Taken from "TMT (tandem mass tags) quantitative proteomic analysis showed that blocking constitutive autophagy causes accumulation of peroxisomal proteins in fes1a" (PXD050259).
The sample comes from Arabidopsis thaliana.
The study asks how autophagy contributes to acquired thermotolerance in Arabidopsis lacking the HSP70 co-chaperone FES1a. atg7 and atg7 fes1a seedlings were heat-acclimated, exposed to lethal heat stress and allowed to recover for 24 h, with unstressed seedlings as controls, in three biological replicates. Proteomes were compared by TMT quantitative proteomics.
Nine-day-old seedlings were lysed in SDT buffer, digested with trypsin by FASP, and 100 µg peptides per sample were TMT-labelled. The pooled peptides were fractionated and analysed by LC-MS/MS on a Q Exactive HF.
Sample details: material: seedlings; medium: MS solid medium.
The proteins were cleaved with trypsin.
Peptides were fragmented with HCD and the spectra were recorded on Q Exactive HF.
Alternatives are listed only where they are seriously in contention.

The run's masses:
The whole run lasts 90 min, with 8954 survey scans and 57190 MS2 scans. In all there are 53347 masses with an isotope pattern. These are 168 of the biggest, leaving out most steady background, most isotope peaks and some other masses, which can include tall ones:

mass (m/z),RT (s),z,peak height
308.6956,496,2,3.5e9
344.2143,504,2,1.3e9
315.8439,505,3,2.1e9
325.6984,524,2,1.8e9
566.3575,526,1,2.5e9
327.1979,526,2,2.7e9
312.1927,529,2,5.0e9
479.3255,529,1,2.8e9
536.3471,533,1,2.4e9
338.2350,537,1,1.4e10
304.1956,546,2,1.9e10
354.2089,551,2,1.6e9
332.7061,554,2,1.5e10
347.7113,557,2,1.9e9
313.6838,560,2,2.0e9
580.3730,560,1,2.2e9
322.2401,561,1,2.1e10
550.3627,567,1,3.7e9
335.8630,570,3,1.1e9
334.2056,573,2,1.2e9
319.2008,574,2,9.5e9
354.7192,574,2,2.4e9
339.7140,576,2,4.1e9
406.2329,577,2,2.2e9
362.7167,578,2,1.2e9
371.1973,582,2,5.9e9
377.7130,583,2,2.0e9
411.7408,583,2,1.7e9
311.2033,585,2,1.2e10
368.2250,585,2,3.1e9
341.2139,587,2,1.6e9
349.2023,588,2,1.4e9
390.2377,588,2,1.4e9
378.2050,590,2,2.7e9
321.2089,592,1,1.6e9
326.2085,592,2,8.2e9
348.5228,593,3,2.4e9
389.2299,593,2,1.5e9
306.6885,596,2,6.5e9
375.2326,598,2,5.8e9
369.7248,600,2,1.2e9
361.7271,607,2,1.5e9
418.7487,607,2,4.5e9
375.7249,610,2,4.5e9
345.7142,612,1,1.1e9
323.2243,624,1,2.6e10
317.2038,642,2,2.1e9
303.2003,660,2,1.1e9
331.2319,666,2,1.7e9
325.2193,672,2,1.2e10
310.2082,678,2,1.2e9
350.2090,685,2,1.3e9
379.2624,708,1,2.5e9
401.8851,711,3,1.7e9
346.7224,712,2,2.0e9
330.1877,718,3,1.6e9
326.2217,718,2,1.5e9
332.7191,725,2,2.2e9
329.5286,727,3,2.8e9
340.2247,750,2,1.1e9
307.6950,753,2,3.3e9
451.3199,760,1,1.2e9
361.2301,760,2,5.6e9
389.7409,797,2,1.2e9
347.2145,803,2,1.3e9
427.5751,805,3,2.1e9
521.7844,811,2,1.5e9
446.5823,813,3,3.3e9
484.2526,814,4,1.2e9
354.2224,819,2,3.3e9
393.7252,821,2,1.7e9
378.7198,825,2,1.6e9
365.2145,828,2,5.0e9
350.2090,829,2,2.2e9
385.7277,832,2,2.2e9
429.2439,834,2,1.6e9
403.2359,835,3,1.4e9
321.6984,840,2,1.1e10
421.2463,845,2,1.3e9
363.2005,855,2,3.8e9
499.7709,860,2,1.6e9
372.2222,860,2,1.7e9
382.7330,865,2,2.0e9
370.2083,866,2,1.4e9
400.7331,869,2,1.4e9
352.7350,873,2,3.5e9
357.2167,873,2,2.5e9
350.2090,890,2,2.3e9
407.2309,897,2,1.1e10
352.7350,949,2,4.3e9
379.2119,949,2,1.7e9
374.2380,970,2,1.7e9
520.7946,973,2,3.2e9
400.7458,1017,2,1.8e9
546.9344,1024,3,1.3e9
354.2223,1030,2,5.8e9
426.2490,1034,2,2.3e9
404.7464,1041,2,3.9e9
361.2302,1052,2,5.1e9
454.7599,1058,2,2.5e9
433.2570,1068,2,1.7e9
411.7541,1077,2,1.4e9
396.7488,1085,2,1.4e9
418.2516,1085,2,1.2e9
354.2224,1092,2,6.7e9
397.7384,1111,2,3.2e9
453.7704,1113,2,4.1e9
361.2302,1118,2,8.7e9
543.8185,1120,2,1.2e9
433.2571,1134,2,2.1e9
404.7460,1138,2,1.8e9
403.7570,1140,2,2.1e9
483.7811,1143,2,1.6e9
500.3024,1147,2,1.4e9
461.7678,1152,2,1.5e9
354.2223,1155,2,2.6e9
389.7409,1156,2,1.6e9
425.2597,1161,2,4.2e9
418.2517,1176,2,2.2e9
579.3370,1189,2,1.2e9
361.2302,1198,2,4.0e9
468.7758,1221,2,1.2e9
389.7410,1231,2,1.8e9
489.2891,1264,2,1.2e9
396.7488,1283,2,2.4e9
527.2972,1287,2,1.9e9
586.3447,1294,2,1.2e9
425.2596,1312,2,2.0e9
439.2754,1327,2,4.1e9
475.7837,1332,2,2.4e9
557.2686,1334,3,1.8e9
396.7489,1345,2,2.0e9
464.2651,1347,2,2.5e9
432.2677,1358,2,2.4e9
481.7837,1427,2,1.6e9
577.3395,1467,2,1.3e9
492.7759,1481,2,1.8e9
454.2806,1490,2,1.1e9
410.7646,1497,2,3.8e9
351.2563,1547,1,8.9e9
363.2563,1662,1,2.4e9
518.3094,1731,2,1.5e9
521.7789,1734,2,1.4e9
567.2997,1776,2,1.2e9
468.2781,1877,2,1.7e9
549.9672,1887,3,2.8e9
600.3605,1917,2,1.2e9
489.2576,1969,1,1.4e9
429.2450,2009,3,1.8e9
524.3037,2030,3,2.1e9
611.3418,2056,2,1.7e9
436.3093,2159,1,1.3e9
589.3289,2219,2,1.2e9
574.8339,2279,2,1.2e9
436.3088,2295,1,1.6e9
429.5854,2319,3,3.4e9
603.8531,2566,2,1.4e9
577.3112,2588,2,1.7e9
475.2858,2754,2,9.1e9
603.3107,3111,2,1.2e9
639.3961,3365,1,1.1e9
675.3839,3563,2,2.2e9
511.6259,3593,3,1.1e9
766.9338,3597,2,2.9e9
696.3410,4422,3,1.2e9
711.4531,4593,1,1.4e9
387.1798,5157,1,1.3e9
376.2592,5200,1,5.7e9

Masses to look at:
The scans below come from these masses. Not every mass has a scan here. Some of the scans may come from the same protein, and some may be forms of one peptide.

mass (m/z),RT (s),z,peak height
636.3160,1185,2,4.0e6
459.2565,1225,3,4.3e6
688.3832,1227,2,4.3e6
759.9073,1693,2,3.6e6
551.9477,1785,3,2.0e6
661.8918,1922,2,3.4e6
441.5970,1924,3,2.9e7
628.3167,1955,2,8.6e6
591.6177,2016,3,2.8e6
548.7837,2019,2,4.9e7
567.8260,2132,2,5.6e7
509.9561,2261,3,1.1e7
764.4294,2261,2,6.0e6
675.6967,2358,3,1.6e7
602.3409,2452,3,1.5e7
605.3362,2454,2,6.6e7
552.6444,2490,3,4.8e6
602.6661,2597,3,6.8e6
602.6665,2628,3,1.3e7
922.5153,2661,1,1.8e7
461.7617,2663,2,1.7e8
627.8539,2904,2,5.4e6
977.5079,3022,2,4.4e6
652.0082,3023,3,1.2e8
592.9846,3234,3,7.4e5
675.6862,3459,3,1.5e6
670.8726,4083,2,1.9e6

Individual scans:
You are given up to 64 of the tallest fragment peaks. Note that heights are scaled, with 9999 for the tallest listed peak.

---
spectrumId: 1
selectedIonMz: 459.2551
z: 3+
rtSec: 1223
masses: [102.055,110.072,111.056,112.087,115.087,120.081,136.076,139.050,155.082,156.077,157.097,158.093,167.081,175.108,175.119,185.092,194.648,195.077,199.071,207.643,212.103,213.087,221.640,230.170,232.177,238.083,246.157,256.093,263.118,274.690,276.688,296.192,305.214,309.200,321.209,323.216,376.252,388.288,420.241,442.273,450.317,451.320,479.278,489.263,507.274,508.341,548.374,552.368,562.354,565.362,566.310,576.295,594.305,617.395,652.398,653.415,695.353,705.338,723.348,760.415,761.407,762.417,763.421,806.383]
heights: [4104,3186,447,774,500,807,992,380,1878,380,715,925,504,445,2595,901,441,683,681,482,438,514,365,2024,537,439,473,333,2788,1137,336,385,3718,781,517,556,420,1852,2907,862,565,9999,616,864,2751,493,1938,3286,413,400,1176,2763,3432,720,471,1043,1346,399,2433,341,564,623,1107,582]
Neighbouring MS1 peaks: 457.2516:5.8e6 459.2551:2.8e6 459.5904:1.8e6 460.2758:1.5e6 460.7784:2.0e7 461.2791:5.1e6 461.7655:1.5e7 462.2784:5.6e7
Hits:
1. [+304.2071]-DSSETTK[+304.2071]: 98%
From: Chloroplast processing peptidase (PLSP1, Q8H0W1)
Fragment matches: 102.055 (imm E), 276.688 (y2++), 305.214 (intact tag), 420.241 (b1), 451.320 (y1), 479.278 (a2), 489.263 (b2-H2O), 507.274 (b2), 552.368 (y2), 566.310 (a3), 576.295 (b3-H2O), 594.305 (b3), 653.415 (y3), 695.353 (a4), 705.338 (b4-H2O), 723.348 (b4), 806.383 (b5-H2O)

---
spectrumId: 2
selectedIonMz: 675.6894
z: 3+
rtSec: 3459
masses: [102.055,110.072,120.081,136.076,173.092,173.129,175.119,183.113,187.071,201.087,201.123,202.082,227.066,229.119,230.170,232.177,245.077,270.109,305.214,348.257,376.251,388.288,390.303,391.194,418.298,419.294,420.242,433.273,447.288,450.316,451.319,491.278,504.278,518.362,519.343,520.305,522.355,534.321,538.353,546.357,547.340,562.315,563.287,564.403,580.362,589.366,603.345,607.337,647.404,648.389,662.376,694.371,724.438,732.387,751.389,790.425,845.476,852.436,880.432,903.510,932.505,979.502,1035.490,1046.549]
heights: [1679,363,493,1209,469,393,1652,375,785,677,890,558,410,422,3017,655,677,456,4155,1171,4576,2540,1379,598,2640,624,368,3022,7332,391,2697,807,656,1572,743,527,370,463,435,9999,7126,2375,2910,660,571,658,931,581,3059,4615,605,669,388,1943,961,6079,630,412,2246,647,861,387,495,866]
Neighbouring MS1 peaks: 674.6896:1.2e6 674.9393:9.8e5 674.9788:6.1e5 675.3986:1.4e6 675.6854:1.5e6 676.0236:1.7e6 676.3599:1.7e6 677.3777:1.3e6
Hits:
1. [+304.2071]-QSSSGEVNSIEVLSER: 90%
From: DEAD-box ATP-dependent RNA helicase 13 (RH13, Q93Y39)
Fragment matches: 102.055 (imm E), 175.119 (y1), 305.214 (intact tag), 391.194 (y3), 433.273 (b1), 504.278 (y4), 520.305 (b2), 603.345 (y5), 607.337 (b3), 694.371 (b4), 732.387 (y6), 751.389 (b5), 845.476 (y7), 852.436 (a6), 880.432 (b6), 932.505 (y8), 979.502 (b7), 1046.549 (y9)

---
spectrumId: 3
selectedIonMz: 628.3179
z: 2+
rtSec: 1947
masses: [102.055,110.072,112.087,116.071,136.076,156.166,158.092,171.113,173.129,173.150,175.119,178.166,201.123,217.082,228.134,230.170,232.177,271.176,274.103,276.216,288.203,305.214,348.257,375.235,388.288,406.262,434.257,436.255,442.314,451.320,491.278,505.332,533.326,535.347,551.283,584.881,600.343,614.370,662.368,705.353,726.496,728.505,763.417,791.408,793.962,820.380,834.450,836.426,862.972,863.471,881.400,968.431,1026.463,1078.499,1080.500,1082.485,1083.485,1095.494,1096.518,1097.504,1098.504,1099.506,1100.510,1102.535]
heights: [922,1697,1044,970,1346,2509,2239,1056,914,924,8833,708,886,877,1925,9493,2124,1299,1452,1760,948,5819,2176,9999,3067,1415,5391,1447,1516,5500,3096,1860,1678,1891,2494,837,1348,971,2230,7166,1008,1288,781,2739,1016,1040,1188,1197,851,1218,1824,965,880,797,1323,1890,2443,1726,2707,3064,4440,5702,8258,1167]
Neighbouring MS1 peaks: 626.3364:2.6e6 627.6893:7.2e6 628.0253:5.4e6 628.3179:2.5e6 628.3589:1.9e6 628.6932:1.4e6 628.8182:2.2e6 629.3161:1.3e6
Hits:
1. [+304.2071]-MDTNDSLR: 99%
From: Trafficking protein particle complex subunit (TRAPPC4, Q9LZ97)
Fragment matches: 112.087 (imm R-NH3), 158.092 (y1-NH3), 175.119 (y1), 271.176 (y2-NH3), 288.203 (y2), 305.214 (intact tag), 375.235 (y3), 436.255 (b1), 551.283 (b2), 705.353 (y6), 820.380 (y7), 881.400 (b5), 968.431 (b6)

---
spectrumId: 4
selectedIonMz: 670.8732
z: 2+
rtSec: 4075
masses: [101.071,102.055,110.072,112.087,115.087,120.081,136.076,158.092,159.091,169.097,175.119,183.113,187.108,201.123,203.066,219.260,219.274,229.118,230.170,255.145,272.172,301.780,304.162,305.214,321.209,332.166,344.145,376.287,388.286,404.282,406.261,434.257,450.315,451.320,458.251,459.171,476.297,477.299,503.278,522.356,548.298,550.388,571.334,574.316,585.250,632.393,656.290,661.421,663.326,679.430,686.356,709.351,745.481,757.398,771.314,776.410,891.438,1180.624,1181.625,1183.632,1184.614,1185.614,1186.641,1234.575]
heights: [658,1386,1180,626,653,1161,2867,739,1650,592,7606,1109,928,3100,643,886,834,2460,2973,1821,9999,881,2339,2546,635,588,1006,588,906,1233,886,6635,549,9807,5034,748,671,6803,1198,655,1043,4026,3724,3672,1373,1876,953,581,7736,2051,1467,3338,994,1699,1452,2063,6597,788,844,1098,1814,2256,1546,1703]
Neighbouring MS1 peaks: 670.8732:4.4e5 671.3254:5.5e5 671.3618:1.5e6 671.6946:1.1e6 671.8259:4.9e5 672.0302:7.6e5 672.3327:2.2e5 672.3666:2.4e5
Hits:
1. [+304.2071]-VLDIYEER: 98%
From: Glutathione S-transferase F5 (GSTF5, Q9SRY6)
Fragment matches: 102.055 (imm E), 112.087 (imm R-NH3), 136.076 (imm Y), 158.092 (y1-NH3), 175.119 (y1), 304.162 (y2), 305.214 (intact tag), 376.287 (a1), 404.282 (b1), 632.393 (b3), 709.351 (y5), 745.481 (b4)
Likely co-fragmented peptide: [+304.2071]-ENDIDLDDVEVK[+304.2071]/3 at m/z 671.36, with 451.320 (y1), 548.298 (b2), 550.388 (y2), 663.326 (b3), 679.430 (y3), 776.410 (b4), 891.438 (b5), 1234.575 (b8)

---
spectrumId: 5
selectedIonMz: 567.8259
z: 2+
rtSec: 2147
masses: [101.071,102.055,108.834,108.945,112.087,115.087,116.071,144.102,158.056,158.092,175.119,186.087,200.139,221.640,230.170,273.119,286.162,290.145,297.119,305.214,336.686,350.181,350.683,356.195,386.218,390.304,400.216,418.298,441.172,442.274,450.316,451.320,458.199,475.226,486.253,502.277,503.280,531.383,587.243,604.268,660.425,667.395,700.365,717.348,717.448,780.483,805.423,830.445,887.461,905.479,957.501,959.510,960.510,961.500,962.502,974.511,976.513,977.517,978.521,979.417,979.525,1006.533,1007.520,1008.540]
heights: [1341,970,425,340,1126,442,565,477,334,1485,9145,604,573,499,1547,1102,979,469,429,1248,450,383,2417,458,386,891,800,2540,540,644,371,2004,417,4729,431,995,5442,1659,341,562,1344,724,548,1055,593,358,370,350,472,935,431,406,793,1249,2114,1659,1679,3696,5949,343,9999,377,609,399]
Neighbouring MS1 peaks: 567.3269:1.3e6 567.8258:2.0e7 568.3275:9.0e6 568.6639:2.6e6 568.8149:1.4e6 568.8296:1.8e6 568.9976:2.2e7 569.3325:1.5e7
Hits:
1. [+304.2071]-LIEGQDR: 99%
From: Peptidyl-prolyl cis-trans isomerase CYP37, chloroplastic (CYP37, P82869)
Fragment matches: 101.071 (imm Q), 102.055 (imm E), 112.087 (imm R-NH3), 158.092 (y1-NH3), 175.119 (y1), 273.119 (y2-NH3), 290.145 (y2), 305.214 (intact tag), 390.304 (a1), 418.298 (b1), 458.199 (y4-NH3), 475.226 (y4), 531.383 (b2), 587.243 (y5-NH3), 604.268 (y5), 660.425 (b3), 717.348 (y6), 717.448 (b4)

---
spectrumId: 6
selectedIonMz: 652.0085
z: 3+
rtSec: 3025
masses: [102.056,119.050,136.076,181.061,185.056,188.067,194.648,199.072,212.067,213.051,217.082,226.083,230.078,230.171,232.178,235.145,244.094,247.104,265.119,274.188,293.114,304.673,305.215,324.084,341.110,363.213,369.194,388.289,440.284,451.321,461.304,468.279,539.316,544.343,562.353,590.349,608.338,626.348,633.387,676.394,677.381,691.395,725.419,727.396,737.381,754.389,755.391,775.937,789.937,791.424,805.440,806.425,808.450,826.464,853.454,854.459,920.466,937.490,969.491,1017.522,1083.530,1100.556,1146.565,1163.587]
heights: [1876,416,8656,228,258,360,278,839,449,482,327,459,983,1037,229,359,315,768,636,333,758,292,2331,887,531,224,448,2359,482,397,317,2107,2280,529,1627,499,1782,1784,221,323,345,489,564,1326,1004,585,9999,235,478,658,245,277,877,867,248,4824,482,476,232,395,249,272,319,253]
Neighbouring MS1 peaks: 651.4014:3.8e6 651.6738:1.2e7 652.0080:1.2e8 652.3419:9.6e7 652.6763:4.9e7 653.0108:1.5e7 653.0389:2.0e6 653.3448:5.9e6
Hits:
1. [+304.2071]-YASEVYEK[+304.2071]ENN: 99%
From: Superoxide dismutase [Mn] 1, mitochondrial (MSD1, O81235)
Fragment matches: 102.056 (imm E), 136.076 (imm Y), 199.072 (internal SE-H2O), 217.082 (internal SE), 226.083 (internal EN-H2O), 230.078 (y2-NH3), 244.094 (internal EN), 247.104 (y2), 265.119 (internal YE-CO), 293.114 (internal YE), 305.215 (intact tag), 440.284 (a1), 468.279 (b1), 539.316 (b2), 544.343 (internal EK[+304.2071]-H2O), 562.353 (internal EK[+304.2071]), 608.338 (b3-H2O), 626.348 (b3), 676.394 (internal K[+304.2071]EN), 691.395 (internal EK[+304.2071]E), 725.419 (internal YEK[+304.2071]), 727.396 (a4), 737.381 (b4-H2O), 755.391 (b4), 789.937 (b8++), 791.424 (y4-NH3), 805.440 (internal EK[+304.2071]EN), 808.450 (y4), 826.464 (a5), 854.459 (b5), 920.466 (y5-NH3), 937.490 (y5), 1017.522 (b6), 1083.530 (y6-NH3), 1100.556 (y6), 1146.565 (b7)

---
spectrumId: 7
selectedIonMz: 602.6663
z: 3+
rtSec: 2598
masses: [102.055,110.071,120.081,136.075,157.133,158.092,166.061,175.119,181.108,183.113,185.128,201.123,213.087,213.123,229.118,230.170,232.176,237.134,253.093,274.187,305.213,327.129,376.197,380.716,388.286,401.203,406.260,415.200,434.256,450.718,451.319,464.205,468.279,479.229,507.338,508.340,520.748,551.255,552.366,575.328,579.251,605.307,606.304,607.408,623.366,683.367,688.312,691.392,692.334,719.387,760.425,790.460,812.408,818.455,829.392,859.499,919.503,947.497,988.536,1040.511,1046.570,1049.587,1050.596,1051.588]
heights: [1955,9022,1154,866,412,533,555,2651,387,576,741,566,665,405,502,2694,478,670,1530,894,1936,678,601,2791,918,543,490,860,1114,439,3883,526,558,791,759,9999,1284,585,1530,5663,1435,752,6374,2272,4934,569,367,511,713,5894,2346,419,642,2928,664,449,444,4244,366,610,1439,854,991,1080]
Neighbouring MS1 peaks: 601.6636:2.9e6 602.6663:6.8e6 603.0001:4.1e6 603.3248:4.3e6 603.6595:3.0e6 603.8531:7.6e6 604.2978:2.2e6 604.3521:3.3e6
Hits:
1. [+304.2071]-EGDLVEVHN[+0.9840]GK[+304.2071]: 99%
From: Chloroplast processing peptidase (PLSP1, Q8H0W1)
Fragment matches: 102.055 (imm E), 110.071 (imm H), 201.123 (internal DL-CO), 229.118 (internal DL), 237.134 (internal VH), 253.093 (internal HN[+0.9840]), 305.213 (intact tag), 380.716 (y4++), 406.260 (a1), 434.256 (b1), 451.319 (y1), 508.340 (y2), 606.304 (b3), 623.366 (y3), 691.392 (a4), 719.387 (b4), 760.425 (y4), 790.460 (a5), 818.455 (b5), 859.499 (y5), 919.503 (a6), 947.497 (b6), 988.536 (y6), 1046.570 (b7)

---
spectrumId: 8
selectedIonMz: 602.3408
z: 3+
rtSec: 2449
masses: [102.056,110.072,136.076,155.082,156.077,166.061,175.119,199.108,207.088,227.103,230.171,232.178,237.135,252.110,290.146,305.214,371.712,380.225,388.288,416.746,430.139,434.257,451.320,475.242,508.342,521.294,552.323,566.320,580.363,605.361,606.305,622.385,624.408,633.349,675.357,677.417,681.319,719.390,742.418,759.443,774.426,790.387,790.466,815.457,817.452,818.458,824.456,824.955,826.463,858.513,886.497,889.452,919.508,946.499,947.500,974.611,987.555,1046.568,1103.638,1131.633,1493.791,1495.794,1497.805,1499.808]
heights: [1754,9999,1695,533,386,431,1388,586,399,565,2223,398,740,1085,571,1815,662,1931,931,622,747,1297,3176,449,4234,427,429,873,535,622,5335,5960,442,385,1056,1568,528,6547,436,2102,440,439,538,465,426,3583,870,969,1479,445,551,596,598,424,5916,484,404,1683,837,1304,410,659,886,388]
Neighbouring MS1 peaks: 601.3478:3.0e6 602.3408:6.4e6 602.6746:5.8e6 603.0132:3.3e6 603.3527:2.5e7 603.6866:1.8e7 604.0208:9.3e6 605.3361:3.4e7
Relative to scan 7, this peptide measures about 0.98 Da lighter. Recurring here: scan 7's b1, b3, b4, b5, b6, b7, y1 and y2. Moved by the same mass, divided by the ion's charge: that scan's y3 to 622.385, y4 to 759.443, y4++ to 380.225, y5 to 858.513, y6 to 987.555.
Hits:
1. [+304.2071]-EGDLVEVHNGK[+304.2071]: 99%
From: Chloroplast processing peptidase (PLSP1, Q8H0W1)
Fragment matches: 102.056 (imm E), 110.072 (imm H), 237.135 (internal VH), 252.110 (internal HN), 305.214 (intact tag), 371.712 (y4-NH3++), 380.225 (y4++), 434.257 (b1), 451.320 (y1), 508.342 (y2), 605.361 (y3-NH3), 606.305 (b3), 622.385 (y3), 719.390 (b4), 742.418 (y4-NH3), 759.443 (y4), 790.466 (a5), 818.458 (b5), 858.513 (y5), 919.508 (a6), 947.500 (b6), 987.555 (y6), 1046.568 (b7)

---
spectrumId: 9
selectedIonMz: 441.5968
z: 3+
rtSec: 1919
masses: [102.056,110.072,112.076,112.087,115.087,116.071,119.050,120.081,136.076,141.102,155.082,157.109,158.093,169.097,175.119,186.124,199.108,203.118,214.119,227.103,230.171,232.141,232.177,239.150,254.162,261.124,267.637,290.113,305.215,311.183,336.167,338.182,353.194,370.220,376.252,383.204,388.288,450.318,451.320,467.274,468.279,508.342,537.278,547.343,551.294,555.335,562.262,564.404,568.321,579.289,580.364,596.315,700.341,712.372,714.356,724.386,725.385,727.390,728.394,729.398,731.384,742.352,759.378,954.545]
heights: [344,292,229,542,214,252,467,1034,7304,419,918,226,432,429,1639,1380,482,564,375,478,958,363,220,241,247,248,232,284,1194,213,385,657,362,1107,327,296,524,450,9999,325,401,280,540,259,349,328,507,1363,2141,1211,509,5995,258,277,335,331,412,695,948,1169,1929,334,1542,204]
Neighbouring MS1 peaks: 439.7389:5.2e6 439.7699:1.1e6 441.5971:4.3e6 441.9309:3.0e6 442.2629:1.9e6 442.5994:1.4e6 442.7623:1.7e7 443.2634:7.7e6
Hits:
1. NVRPEYLK[+304.2071]: 99%
From: Superoxide dismutase [Mn] 1, mitochondrial (MSD1, O81235)
Fragment matches: 102.056 (imm E), 112.087 (imm R-NH3), 136.076 (imm Y), 186.124 (a2), 199.108 (internal PE-CO), 214.119 (b2), 227.103 (internal PE), 254.162 (internal RP), 305.215 (intact tag), 353.194 (b3-NH3), 370.220 (b3), 383.204 (internal RPE), 451.320 (y1), 467.274 (b4), 468.279 (y5-H2O++), 555.335 (y6++), 564.404 (y2), 568.321 (a5), 579.289 (b5-NH3), 596.315 (b5), 731.384 (a6), 742.352 (b6-NH3), 759.378 (b6)

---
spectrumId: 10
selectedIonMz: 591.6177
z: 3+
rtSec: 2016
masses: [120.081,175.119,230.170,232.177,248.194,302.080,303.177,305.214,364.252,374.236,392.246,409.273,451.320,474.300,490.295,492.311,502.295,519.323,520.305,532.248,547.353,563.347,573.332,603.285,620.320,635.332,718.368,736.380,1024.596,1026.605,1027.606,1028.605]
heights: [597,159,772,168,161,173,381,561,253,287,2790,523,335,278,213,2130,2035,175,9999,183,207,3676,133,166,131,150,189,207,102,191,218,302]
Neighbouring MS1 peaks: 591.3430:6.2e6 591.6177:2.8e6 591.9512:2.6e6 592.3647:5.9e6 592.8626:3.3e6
Hits:
1. [+304.2071]-ADGSTFSAEAGGDQR: 90%
From: Peptidyl-prolyl cis-trans isomerase CYP37, chloroplastic (CYP37, P82869)
Fragment matches: 120.081 (imm F), 175.119 (y1), 303.177 (y2), 305.214 (intact tag), 520.305 (a3), 532.248 (y5), 603.285 (y6), 635.332 (b4), 718.368 (b5-H2O), 736.380 (b5)

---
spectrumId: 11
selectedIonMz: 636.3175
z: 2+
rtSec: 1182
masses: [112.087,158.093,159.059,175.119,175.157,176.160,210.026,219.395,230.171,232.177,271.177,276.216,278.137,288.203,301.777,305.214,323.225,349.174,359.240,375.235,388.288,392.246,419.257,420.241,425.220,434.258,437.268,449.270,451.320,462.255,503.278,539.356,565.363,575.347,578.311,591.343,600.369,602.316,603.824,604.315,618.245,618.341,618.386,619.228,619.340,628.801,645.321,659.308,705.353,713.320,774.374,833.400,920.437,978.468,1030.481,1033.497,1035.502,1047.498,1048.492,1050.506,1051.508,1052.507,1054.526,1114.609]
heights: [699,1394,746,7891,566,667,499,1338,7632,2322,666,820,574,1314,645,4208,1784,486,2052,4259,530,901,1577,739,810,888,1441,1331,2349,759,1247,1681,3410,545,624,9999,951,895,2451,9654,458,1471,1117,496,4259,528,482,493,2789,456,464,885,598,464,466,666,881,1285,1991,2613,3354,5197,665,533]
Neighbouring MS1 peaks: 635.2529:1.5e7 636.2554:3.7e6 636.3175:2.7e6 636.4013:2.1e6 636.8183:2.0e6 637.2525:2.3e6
Compared with scan 3, the neutral mass is about 16.00 Da heavier. The peaks in common include that scan's y1, y2, y3 and y6.
Hits:
1. [+304.2071]-M[+15.9949]DTNDSLR: 99%
From: Trafficking protein particle complex subunit (TRAPPC4, Q9LZ97)
Fragment matches: 112.087 (imm R-NH3), 158.093 (y1-NH3), 175.119 (y1), 271.177 (y2-NH3), 288.203 (y2), 305.214 (intact tag), 375.235 (y3), 503.278 (b2-CH4SO), 604.315 (p-CH4SO++), 705.353 (y6), 833.400 (b5-CH4SO)

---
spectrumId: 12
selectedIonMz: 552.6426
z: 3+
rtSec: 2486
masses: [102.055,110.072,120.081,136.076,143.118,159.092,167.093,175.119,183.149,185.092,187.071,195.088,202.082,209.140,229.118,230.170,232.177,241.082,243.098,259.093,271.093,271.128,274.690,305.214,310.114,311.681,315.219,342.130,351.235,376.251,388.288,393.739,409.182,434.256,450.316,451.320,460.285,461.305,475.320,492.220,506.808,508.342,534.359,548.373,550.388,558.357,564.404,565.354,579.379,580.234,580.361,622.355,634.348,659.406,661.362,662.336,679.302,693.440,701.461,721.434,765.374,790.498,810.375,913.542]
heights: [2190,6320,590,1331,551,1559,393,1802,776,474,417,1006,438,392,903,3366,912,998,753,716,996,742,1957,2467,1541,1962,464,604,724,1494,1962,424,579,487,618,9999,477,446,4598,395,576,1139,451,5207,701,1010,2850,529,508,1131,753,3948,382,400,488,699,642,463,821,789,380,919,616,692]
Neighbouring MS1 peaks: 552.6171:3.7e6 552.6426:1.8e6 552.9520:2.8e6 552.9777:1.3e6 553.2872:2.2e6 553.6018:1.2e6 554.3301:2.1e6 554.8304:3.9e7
Hits:
1. [+304.2071]-AVM[+15.9949]VEEEPK[+304.2071]: 99%
From: Septum site-determining protein minD homolog, chloroplastic (MIND1, Q9MBA2)
Fragment matches: 102.055 (imm E), 274.690 (y2++), 305.214 (intact tag), 376.251 (b1), 451.320 (y1), 475.320 (b2), 548.373 (y2), 558.357 (b3-CH4SO), 622.355 (b3), 659.406 (y3-H2O)

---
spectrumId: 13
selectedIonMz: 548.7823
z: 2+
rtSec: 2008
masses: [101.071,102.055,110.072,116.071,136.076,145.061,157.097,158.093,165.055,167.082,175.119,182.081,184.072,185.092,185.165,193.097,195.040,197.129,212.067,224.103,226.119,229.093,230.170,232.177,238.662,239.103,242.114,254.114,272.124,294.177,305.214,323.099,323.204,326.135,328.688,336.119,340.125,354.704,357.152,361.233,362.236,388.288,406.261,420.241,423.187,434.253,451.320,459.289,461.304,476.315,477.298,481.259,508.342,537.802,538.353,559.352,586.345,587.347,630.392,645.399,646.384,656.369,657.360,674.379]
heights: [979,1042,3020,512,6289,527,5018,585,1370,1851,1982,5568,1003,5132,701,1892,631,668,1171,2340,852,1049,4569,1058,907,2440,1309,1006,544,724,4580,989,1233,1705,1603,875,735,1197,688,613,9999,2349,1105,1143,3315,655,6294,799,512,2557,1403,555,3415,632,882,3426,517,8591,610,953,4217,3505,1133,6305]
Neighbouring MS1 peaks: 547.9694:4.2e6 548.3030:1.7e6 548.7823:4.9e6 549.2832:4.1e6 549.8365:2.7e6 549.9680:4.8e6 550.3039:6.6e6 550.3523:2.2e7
Hits:
1. [+304.2071]-GPQSPSGY: 99%
From: Germin-like protein subfamily 3 member 3 (GER3, P94072)
Fragment matches: 101.071 (imm Q), 136.076 (imm Y), 182.081 (y1), 224.103 (internal PSG-H2O), 239.103 (y2), 242.114 (internal PSG), 254.114 (internal SPS-H2O), 272.124 (internal SPS), 305.214 (intact tag), 326.135 (y3), 362.236 (b1), 423.187 (y4), 459.289 (b2), 559.352 (a3), 587.347 (b3), 646.384 (a4), 656.369 (b4-H2O), 674.379 (b4)

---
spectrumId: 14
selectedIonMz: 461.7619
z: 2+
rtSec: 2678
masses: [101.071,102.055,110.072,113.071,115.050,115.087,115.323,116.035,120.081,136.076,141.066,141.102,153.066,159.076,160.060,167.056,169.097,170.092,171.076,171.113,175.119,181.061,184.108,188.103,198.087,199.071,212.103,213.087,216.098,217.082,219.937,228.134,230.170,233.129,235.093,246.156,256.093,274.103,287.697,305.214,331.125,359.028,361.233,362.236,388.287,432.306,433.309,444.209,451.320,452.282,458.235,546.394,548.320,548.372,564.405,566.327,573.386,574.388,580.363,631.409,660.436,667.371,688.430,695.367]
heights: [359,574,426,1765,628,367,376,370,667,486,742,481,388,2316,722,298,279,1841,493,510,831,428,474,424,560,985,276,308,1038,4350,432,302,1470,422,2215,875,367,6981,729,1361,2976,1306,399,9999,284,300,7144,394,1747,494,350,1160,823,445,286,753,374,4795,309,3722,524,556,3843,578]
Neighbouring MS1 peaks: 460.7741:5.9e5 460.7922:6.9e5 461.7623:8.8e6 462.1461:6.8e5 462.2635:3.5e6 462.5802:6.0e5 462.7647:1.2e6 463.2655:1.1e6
Hits:
1. [+304.2071]-GVLGGTN[+0.9840]: 90%
From: Germin-like protein subfamily 3 member 3 (GER3, P94072)
Fragment matches: 115.050 (internal GG), 116.035 (y1-H2O), 141.066 (internal GT-H2O), 159.076 (internal GT), 171.113 (internal LG), 198.087 (internal GGT-H2O), 216.098 (internal GGT), 217.082 (y2-H2O), 228.134 (internal LGG), 235.093 (y2), 274.103 (y3-H2O), 305.214 (intact tag), 331.125 (y4-H2O), 362.236 (b1), 433.309 (a2), 444.209 (y5-H2O), 546.394 (a3), 574.388 (b3), 631.409 (b4), 660.436 (a5), 688.430 (b5)

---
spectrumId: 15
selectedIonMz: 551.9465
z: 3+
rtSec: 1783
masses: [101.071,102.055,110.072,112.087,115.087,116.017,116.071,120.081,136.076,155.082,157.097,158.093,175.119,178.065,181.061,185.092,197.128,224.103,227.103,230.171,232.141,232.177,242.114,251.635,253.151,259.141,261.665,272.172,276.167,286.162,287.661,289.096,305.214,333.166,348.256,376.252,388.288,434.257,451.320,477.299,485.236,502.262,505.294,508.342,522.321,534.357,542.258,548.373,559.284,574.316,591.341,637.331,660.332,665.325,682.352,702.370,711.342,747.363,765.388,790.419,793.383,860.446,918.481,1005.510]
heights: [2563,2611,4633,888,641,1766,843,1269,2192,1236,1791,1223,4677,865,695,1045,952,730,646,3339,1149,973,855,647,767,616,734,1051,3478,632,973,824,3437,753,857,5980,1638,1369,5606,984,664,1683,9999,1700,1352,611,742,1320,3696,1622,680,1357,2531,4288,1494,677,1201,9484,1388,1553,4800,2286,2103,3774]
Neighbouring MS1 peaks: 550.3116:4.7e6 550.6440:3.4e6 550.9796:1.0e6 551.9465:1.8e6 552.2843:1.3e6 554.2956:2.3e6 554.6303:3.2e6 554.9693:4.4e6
Hits:
1. [+304.2071]-AEC[+57.0215]QISTGPETR at M+1: 99%
From: Conserved oligomeric Golgi complex subunit 5 (COG5, Q9C9V9)
Fragment matches: 101.071 (imm Q), 102.055 (imm E), 112.087 (imm R-NH3), 155.082 (internal GP), 158.093 (y1-NH3), 175.119 (y1), 227.103 (internal PE), 251.635 (y4++), 259.141 (y2-NH3), 276.167 (y2), 289.096 (internal C[+57.0215]Q), 305.214 (intact tag), 348.256 (a1), 376.252 (b1), 477.299 (a2), 485.236 (y4-NH3), 502.262 (y4), 505.294 (b2), 542.258 (y5-NH3), 559.284 (y5), 637.331 (a3), 660.332 (y6), 665.325 (b3), 747.363 (y7), 765.388 (a4), 793.383 (b4), 860.446 (y8)

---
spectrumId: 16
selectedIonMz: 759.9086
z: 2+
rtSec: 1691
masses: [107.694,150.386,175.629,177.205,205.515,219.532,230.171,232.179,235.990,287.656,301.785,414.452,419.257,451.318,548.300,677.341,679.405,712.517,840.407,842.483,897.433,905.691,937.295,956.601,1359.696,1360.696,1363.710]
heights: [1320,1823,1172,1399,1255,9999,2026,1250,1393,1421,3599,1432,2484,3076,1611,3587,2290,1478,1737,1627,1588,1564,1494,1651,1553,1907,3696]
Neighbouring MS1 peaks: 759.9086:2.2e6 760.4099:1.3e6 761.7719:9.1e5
Hits:
1. [+304.2071]-NEEYGGNK[+304.2071]: 99%
From: Tyrosine--tRNA ligase 1, cytoplasmic (At2g33840, Q8S9J2)
Fragment matches: 419.257 (b1), 451.318 (y1), 548.300 (b2), 677.341 (b3), 679.405 (y4), 840.407 (b4), 897.433 (b5)

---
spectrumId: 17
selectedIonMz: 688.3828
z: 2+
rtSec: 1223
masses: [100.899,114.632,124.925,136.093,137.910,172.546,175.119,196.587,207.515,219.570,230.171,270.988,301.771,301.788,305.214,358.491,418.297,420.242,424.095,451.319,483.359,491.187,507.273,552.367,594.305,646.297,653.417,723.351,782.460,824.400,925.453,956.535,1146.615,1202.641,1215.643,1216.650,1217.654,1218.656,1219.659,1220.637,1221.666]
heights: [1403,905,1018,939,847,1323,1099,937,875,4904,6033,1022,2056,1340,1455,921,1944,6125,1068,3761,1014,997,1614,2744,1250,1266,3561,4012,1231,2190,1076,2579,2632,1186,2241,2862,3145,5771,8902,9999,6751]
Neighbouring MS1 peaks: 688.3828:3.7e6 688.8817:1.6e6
Same neutral mass as scan 1, in a different charge state and at about the same time. Recurring here: that scan's b1, b2, b3, b4, y1, y2 and y3.
Hits:
1. [+304.2071]-DSSETTK[+304.2071]: 99%
From: Chloroplast processing peptidase (PLSP1, Q8H0W1)
Fragment matches: 305.214 (intact tag), 420.242 (b1), 451.319 (y1), 507.273 (b2), 552.367 (y2), 594.305 (b3), 653.417 (y3), 723.351 (b4), 782.460 (y4), 824.400 (b5), 925.453 (b6), 956.535 (y6)

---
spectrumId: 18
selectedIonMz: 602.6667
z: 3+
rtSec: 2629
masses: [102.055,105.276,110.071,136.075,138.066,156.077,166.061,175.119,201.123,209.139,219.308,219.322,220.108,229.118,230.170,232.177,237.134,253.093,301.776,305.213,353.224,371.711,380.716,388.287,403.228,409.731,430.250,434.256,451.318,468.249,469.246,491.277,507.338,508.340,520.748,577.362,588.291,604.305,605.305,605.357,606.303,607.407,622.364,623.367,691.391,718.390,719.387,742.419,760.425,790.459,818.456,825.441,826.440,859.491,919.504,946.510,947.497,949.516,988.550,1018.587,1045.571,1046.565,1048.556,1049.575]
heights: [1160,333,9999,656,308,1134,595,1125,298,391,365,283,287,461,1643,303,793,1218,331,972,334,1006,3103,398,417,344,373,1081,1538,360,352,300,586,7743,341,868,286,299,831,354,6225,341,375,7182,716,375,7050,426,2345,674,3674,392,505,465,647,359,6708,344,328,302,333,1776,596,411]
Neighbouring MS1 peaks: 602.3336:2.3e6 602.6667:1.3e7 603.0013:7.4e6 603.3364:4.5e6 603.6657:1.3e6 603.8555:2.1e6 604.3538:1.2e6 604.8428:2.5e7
Same precursor as scan 7. Shared peaks include that scan's b6, b7, y1, y2, y3, y4, y4++ and y5.
Hits:
1. [+304.2071]-EGDLVEVHN[+0.9840]GK[+304.2071]: 99%
From: Chloroplast processing peptidase (PLSP1, Q8H0W1)
Fragment matches: 102.055 (imm E), 110.071 (imm H), 201.123 (internal DL-CO), 209.139 (internal VH-CO), 229.118 (internal DL), 237.134 (internal VH), 253.093 (internal HN[+0.9840]), 305.213 (intact tag), 380.716 (y4++), 430.250 (y5++), 434.256 (b1), 451.318 (y1), 491.277 (b2), 508.340 (y2), 588.291 (b3-H2O), 605.357 (y3-H2O), 606.303 (b3), 623.367 (y3), 691.391 (a4), 719.387 (b4), 742.419 (y4-H2O), 760.425 (y4), 790.459 (a5), 818.456 (b5), 859.491 (y5), 919.504 (a6), 947.497 (b6), 1046.565 (b7)

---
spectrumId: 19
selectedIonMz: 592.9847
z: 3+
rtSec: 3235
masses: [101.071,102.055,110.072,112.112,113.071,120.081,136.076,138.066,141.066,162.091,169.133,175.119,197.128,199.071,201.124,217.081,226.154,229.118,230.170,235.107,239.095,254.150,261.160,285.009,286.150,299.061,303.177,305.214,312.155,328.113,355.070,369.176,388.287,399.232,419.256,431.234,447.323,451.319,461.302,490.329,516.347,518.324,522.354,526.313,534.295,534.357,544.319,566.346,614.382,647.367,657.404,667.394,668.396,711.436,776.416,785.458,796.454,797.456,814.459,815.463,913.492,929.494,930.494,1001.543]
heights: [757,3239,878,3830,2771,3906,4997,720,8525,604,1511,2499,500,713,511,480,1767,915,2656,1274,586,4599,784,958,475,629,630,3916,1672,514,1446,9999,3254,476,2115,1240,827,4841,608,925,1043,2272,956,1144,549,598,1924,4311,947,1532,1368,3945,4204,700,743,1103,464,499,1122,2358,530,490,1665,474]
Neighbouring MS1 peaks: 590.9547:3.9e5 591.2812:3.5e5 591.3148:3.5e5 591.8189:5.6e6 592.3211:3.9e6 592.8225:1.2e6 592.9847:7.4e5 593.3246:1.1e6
Hits:
1. [+304.2071]-NVEESEQLLQQR: 90%
From: Mediator of RNA polymerase II transcription subunit 9 (MED9, Q8RWA2)
Fragment matches: 101.071 (imm Q), 102.055 (imm E), 175.119 (y1), 286.150 (y2-NH3), 303.177 (y2), 305.214 (intact tag), 419.256 (b1), 431.234 (y3), 490.329 (a2), 518.324 (b2), 544.319 (y4), 647.367 (b3), 657.404 (y5), 776.416 (b4), 785.458 (y6), 1001.543 (y8)

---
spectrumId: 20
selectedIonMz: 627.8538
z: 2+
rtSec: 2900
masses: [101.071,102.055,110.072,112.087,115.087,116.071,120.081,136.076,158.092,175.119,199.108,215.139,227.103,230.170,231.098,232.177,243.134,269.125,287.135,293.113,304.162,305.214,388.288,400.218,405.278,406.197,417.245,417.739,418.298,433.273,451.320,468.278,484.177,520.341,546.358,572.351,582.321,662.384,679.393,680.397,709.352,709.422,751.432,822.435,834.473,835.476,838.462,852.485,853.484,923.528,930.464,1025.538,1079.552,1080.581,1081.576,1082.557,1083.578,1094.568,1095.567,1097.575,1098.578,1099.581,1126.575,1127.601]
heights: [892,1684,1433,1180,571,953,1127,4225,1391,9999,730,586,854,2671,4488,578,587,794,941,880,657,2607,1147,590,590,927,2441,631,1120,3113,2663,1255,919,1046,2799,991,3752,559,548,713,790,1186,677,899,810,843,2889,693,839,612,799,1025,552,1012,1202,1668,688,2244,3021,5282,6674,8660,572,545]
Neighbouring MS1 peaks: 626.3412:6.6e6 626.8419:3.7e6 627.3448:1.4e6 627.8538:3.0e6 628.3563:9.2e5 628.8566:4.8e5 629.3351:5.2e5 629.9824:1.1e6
Hits:
1. [+304.2071]-QIYEIER: 99%
From: DEAD-box ATP-dependent RNA helicase 13 (RH13, Q93Y39)
Fragment matches: 101.071 (imm Q), 102.055 (imm E), 112.087 (imm R-NH3), 136.076 (imm Y), 158.092 (y1-NH3), 175.119 (y1), 287.135 (y2-NH3), 304.162 (y2), 305.214 (intact tag), 400.218 (y3-NH3), 405.278 (a1), 406.197 (internal IYE), 417.245 (y3), 433.273 (b1), 546.358 (b2), 709.352 (y5), 709.422 (b3), 822.435 (y6), 838.462 (b4), 1080.581 (b6), 1081.576 (b6 isotope)

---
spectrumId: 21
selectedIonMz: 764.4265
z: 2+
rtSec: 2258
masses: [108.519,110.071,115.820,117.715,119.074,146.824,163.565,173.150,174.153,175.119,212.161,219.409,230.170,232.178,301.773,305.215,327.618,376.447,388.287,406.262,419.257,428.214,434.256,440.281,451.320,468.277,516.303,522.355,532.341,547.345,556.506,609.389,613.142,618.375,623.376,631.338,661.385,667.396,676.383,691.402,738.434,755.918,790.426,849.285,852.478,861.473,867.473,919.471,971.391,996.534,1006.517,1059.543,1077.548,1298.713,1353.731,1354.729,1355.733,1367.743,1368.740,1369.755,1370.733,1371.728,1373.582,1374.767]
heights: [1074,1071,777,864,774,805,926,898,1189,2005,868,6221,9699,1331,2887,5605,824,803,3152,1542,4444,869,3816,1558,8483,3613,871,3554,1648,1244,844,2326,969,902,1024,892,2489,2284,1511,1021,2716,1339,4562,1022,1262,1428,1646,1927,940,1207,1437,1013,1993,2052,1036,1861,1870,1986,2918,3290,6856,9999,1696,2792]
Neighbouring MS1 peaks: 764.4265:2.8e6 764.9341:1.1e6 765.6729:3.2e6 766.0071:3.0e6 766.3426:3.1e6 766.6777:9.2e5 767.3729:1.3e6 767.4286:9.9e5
Hits:
1. [+304.2071]-NLEEESAK[+304.2071]: 99%
From: TSK-associating protein 1 (TSA1, F4ICX9)
Fragment matches: 305.215 (intact tag), 419.257 (b1), 451.320 (y1), 522.355 (y2), 532.341 (b2), 609.389 (y3), 661.385 (b3), 738.434 (y4), 755.918 (p-NH3++), 790.426 (b4), 867.473 (y5), 919.471 (b5), 1077.548 (b7)

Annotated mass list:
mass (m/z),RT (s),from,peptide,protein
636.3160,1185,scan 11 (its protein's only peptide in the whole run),[+304.2071]-M[+15.9949]DTNDSLR,TRAPPC4 (rests on one peptide)
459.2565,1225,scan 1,[+304.2071]-DSSETTK[+304.2071],PLSP1
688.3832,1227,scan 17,[+304.2071]-DSSETTK[+304.2071],PLSP1
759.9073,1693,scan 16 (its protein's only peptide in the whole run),[+304.2071]-NEEYGGNK[+304.2071],At2g33840 (rests on one peptide)
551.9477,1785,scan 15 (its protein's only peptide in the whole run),[+304.2071]-AEC[+57.0215]QISTGPETR at M+1,COG5 (rests on one peptide)
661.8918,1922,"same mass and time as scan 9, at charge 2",NVRPEYLK[+304.2071],MSD1
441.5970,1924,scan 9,NVRPEYLK[+304.2071],MSD1
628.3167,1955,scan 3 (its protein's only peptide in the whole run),[+304.2071]-MDTNDSLR,TRAPPC4 (rests on one peptide)
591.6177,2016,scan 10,[+304.2071]-ADGSTFSAEAGGDQR,CYP37
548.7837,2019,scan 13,[+304.2071]-GPQSPSGY,GER3
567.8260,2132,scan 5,[+304.2071]-LIEGQDR,CYP37
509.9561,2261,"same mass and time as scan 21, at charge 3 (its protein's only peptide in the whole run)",[+304.2071]-NLEEESAK[+304.2071],TSA1 (rests on one peptide)
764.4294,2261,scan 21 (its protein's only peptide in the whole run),[+304.2071]-NLEEESAK[+304.2071],TSA1 (rests on one peptide)
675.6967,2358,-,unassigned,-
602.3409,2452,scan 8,[+304.2071]-EGDLVEVHNGK[+304.2071],PLSP1
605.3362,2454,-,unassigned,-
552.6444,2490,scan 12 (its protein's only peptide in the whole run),[+304.2071]-AVM[+15.9949]VEEEPK[+304.2071],MIND1 (rests on one peptide)
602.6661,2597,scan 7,[+304.2071]-EGDLVEVHN[+0.9840]GK[+304.2071],PLSP1
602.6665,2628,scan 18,[+304.2071]-EGDLVEVHN[+0.9840]GK[+304.2071],PLSP1
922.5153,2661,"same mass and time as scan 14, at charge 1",[+304.2071]-GVLGGTN[+0.9840],GER3
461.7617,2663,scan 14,[+304.2071]-GVLGGTN[+0.9840],GER3
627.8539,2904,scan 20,[+304.2071]-QIYEIER,RH13
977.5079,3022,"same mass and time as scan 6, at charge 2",[+304.2071]-YASEVYEK[+304.2071]ENN,MSD1
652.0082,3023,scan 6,[+304.2071]-YASEVYEK[+304.2071]ENN,MSD1
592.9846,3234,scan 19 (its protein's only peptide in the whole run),[+304.2071]-NVEESEQLLQQR,MED9 (rests on one peptide)
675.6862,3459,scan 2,[+304.2071]-QSSSGEVNSIEVLSER,RH13
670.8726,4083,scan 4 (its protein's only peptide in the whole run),[+304.2071]-VLDIYEER,GSTF5 (rests on one peptide)

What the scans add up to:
- Scans 1, 7, 8, 17 and 18: 2 peptides of Chloroplast processing peptidase (PLSP1, Q8H0W1). These scans cover residues 68-74 and 198-208 of its 291 residues.
- Scans 2 and 20: 2 peptides of DEAD-box ATP-dependent RNA helicase 13 (RH13, Q93Y39). These scans cover residues 440-455 and 648-654 of its 826 residues.
- Scans 5 and 10: 2 peptides of Peptidyl-prolyl cis-trans isomerase CYP37, chloroplastic (CYP37, P82869). These scans cover residues 274-288 and 446-452 of its 466 residues.
- Scans 6 and 9: 2 peptides of Superoxide dismutase [Mn] 1, mitochondrial (MSD1, O81235). These scans cover residues 204-211 and 221-231 of its 231 residues.
- Scans 13 and 14: 2 peptides of Germin-like protein subfamily 3 member 3 (GER3, P94072). These scans cover residues 32-39 and 205-211 of its 211 residues.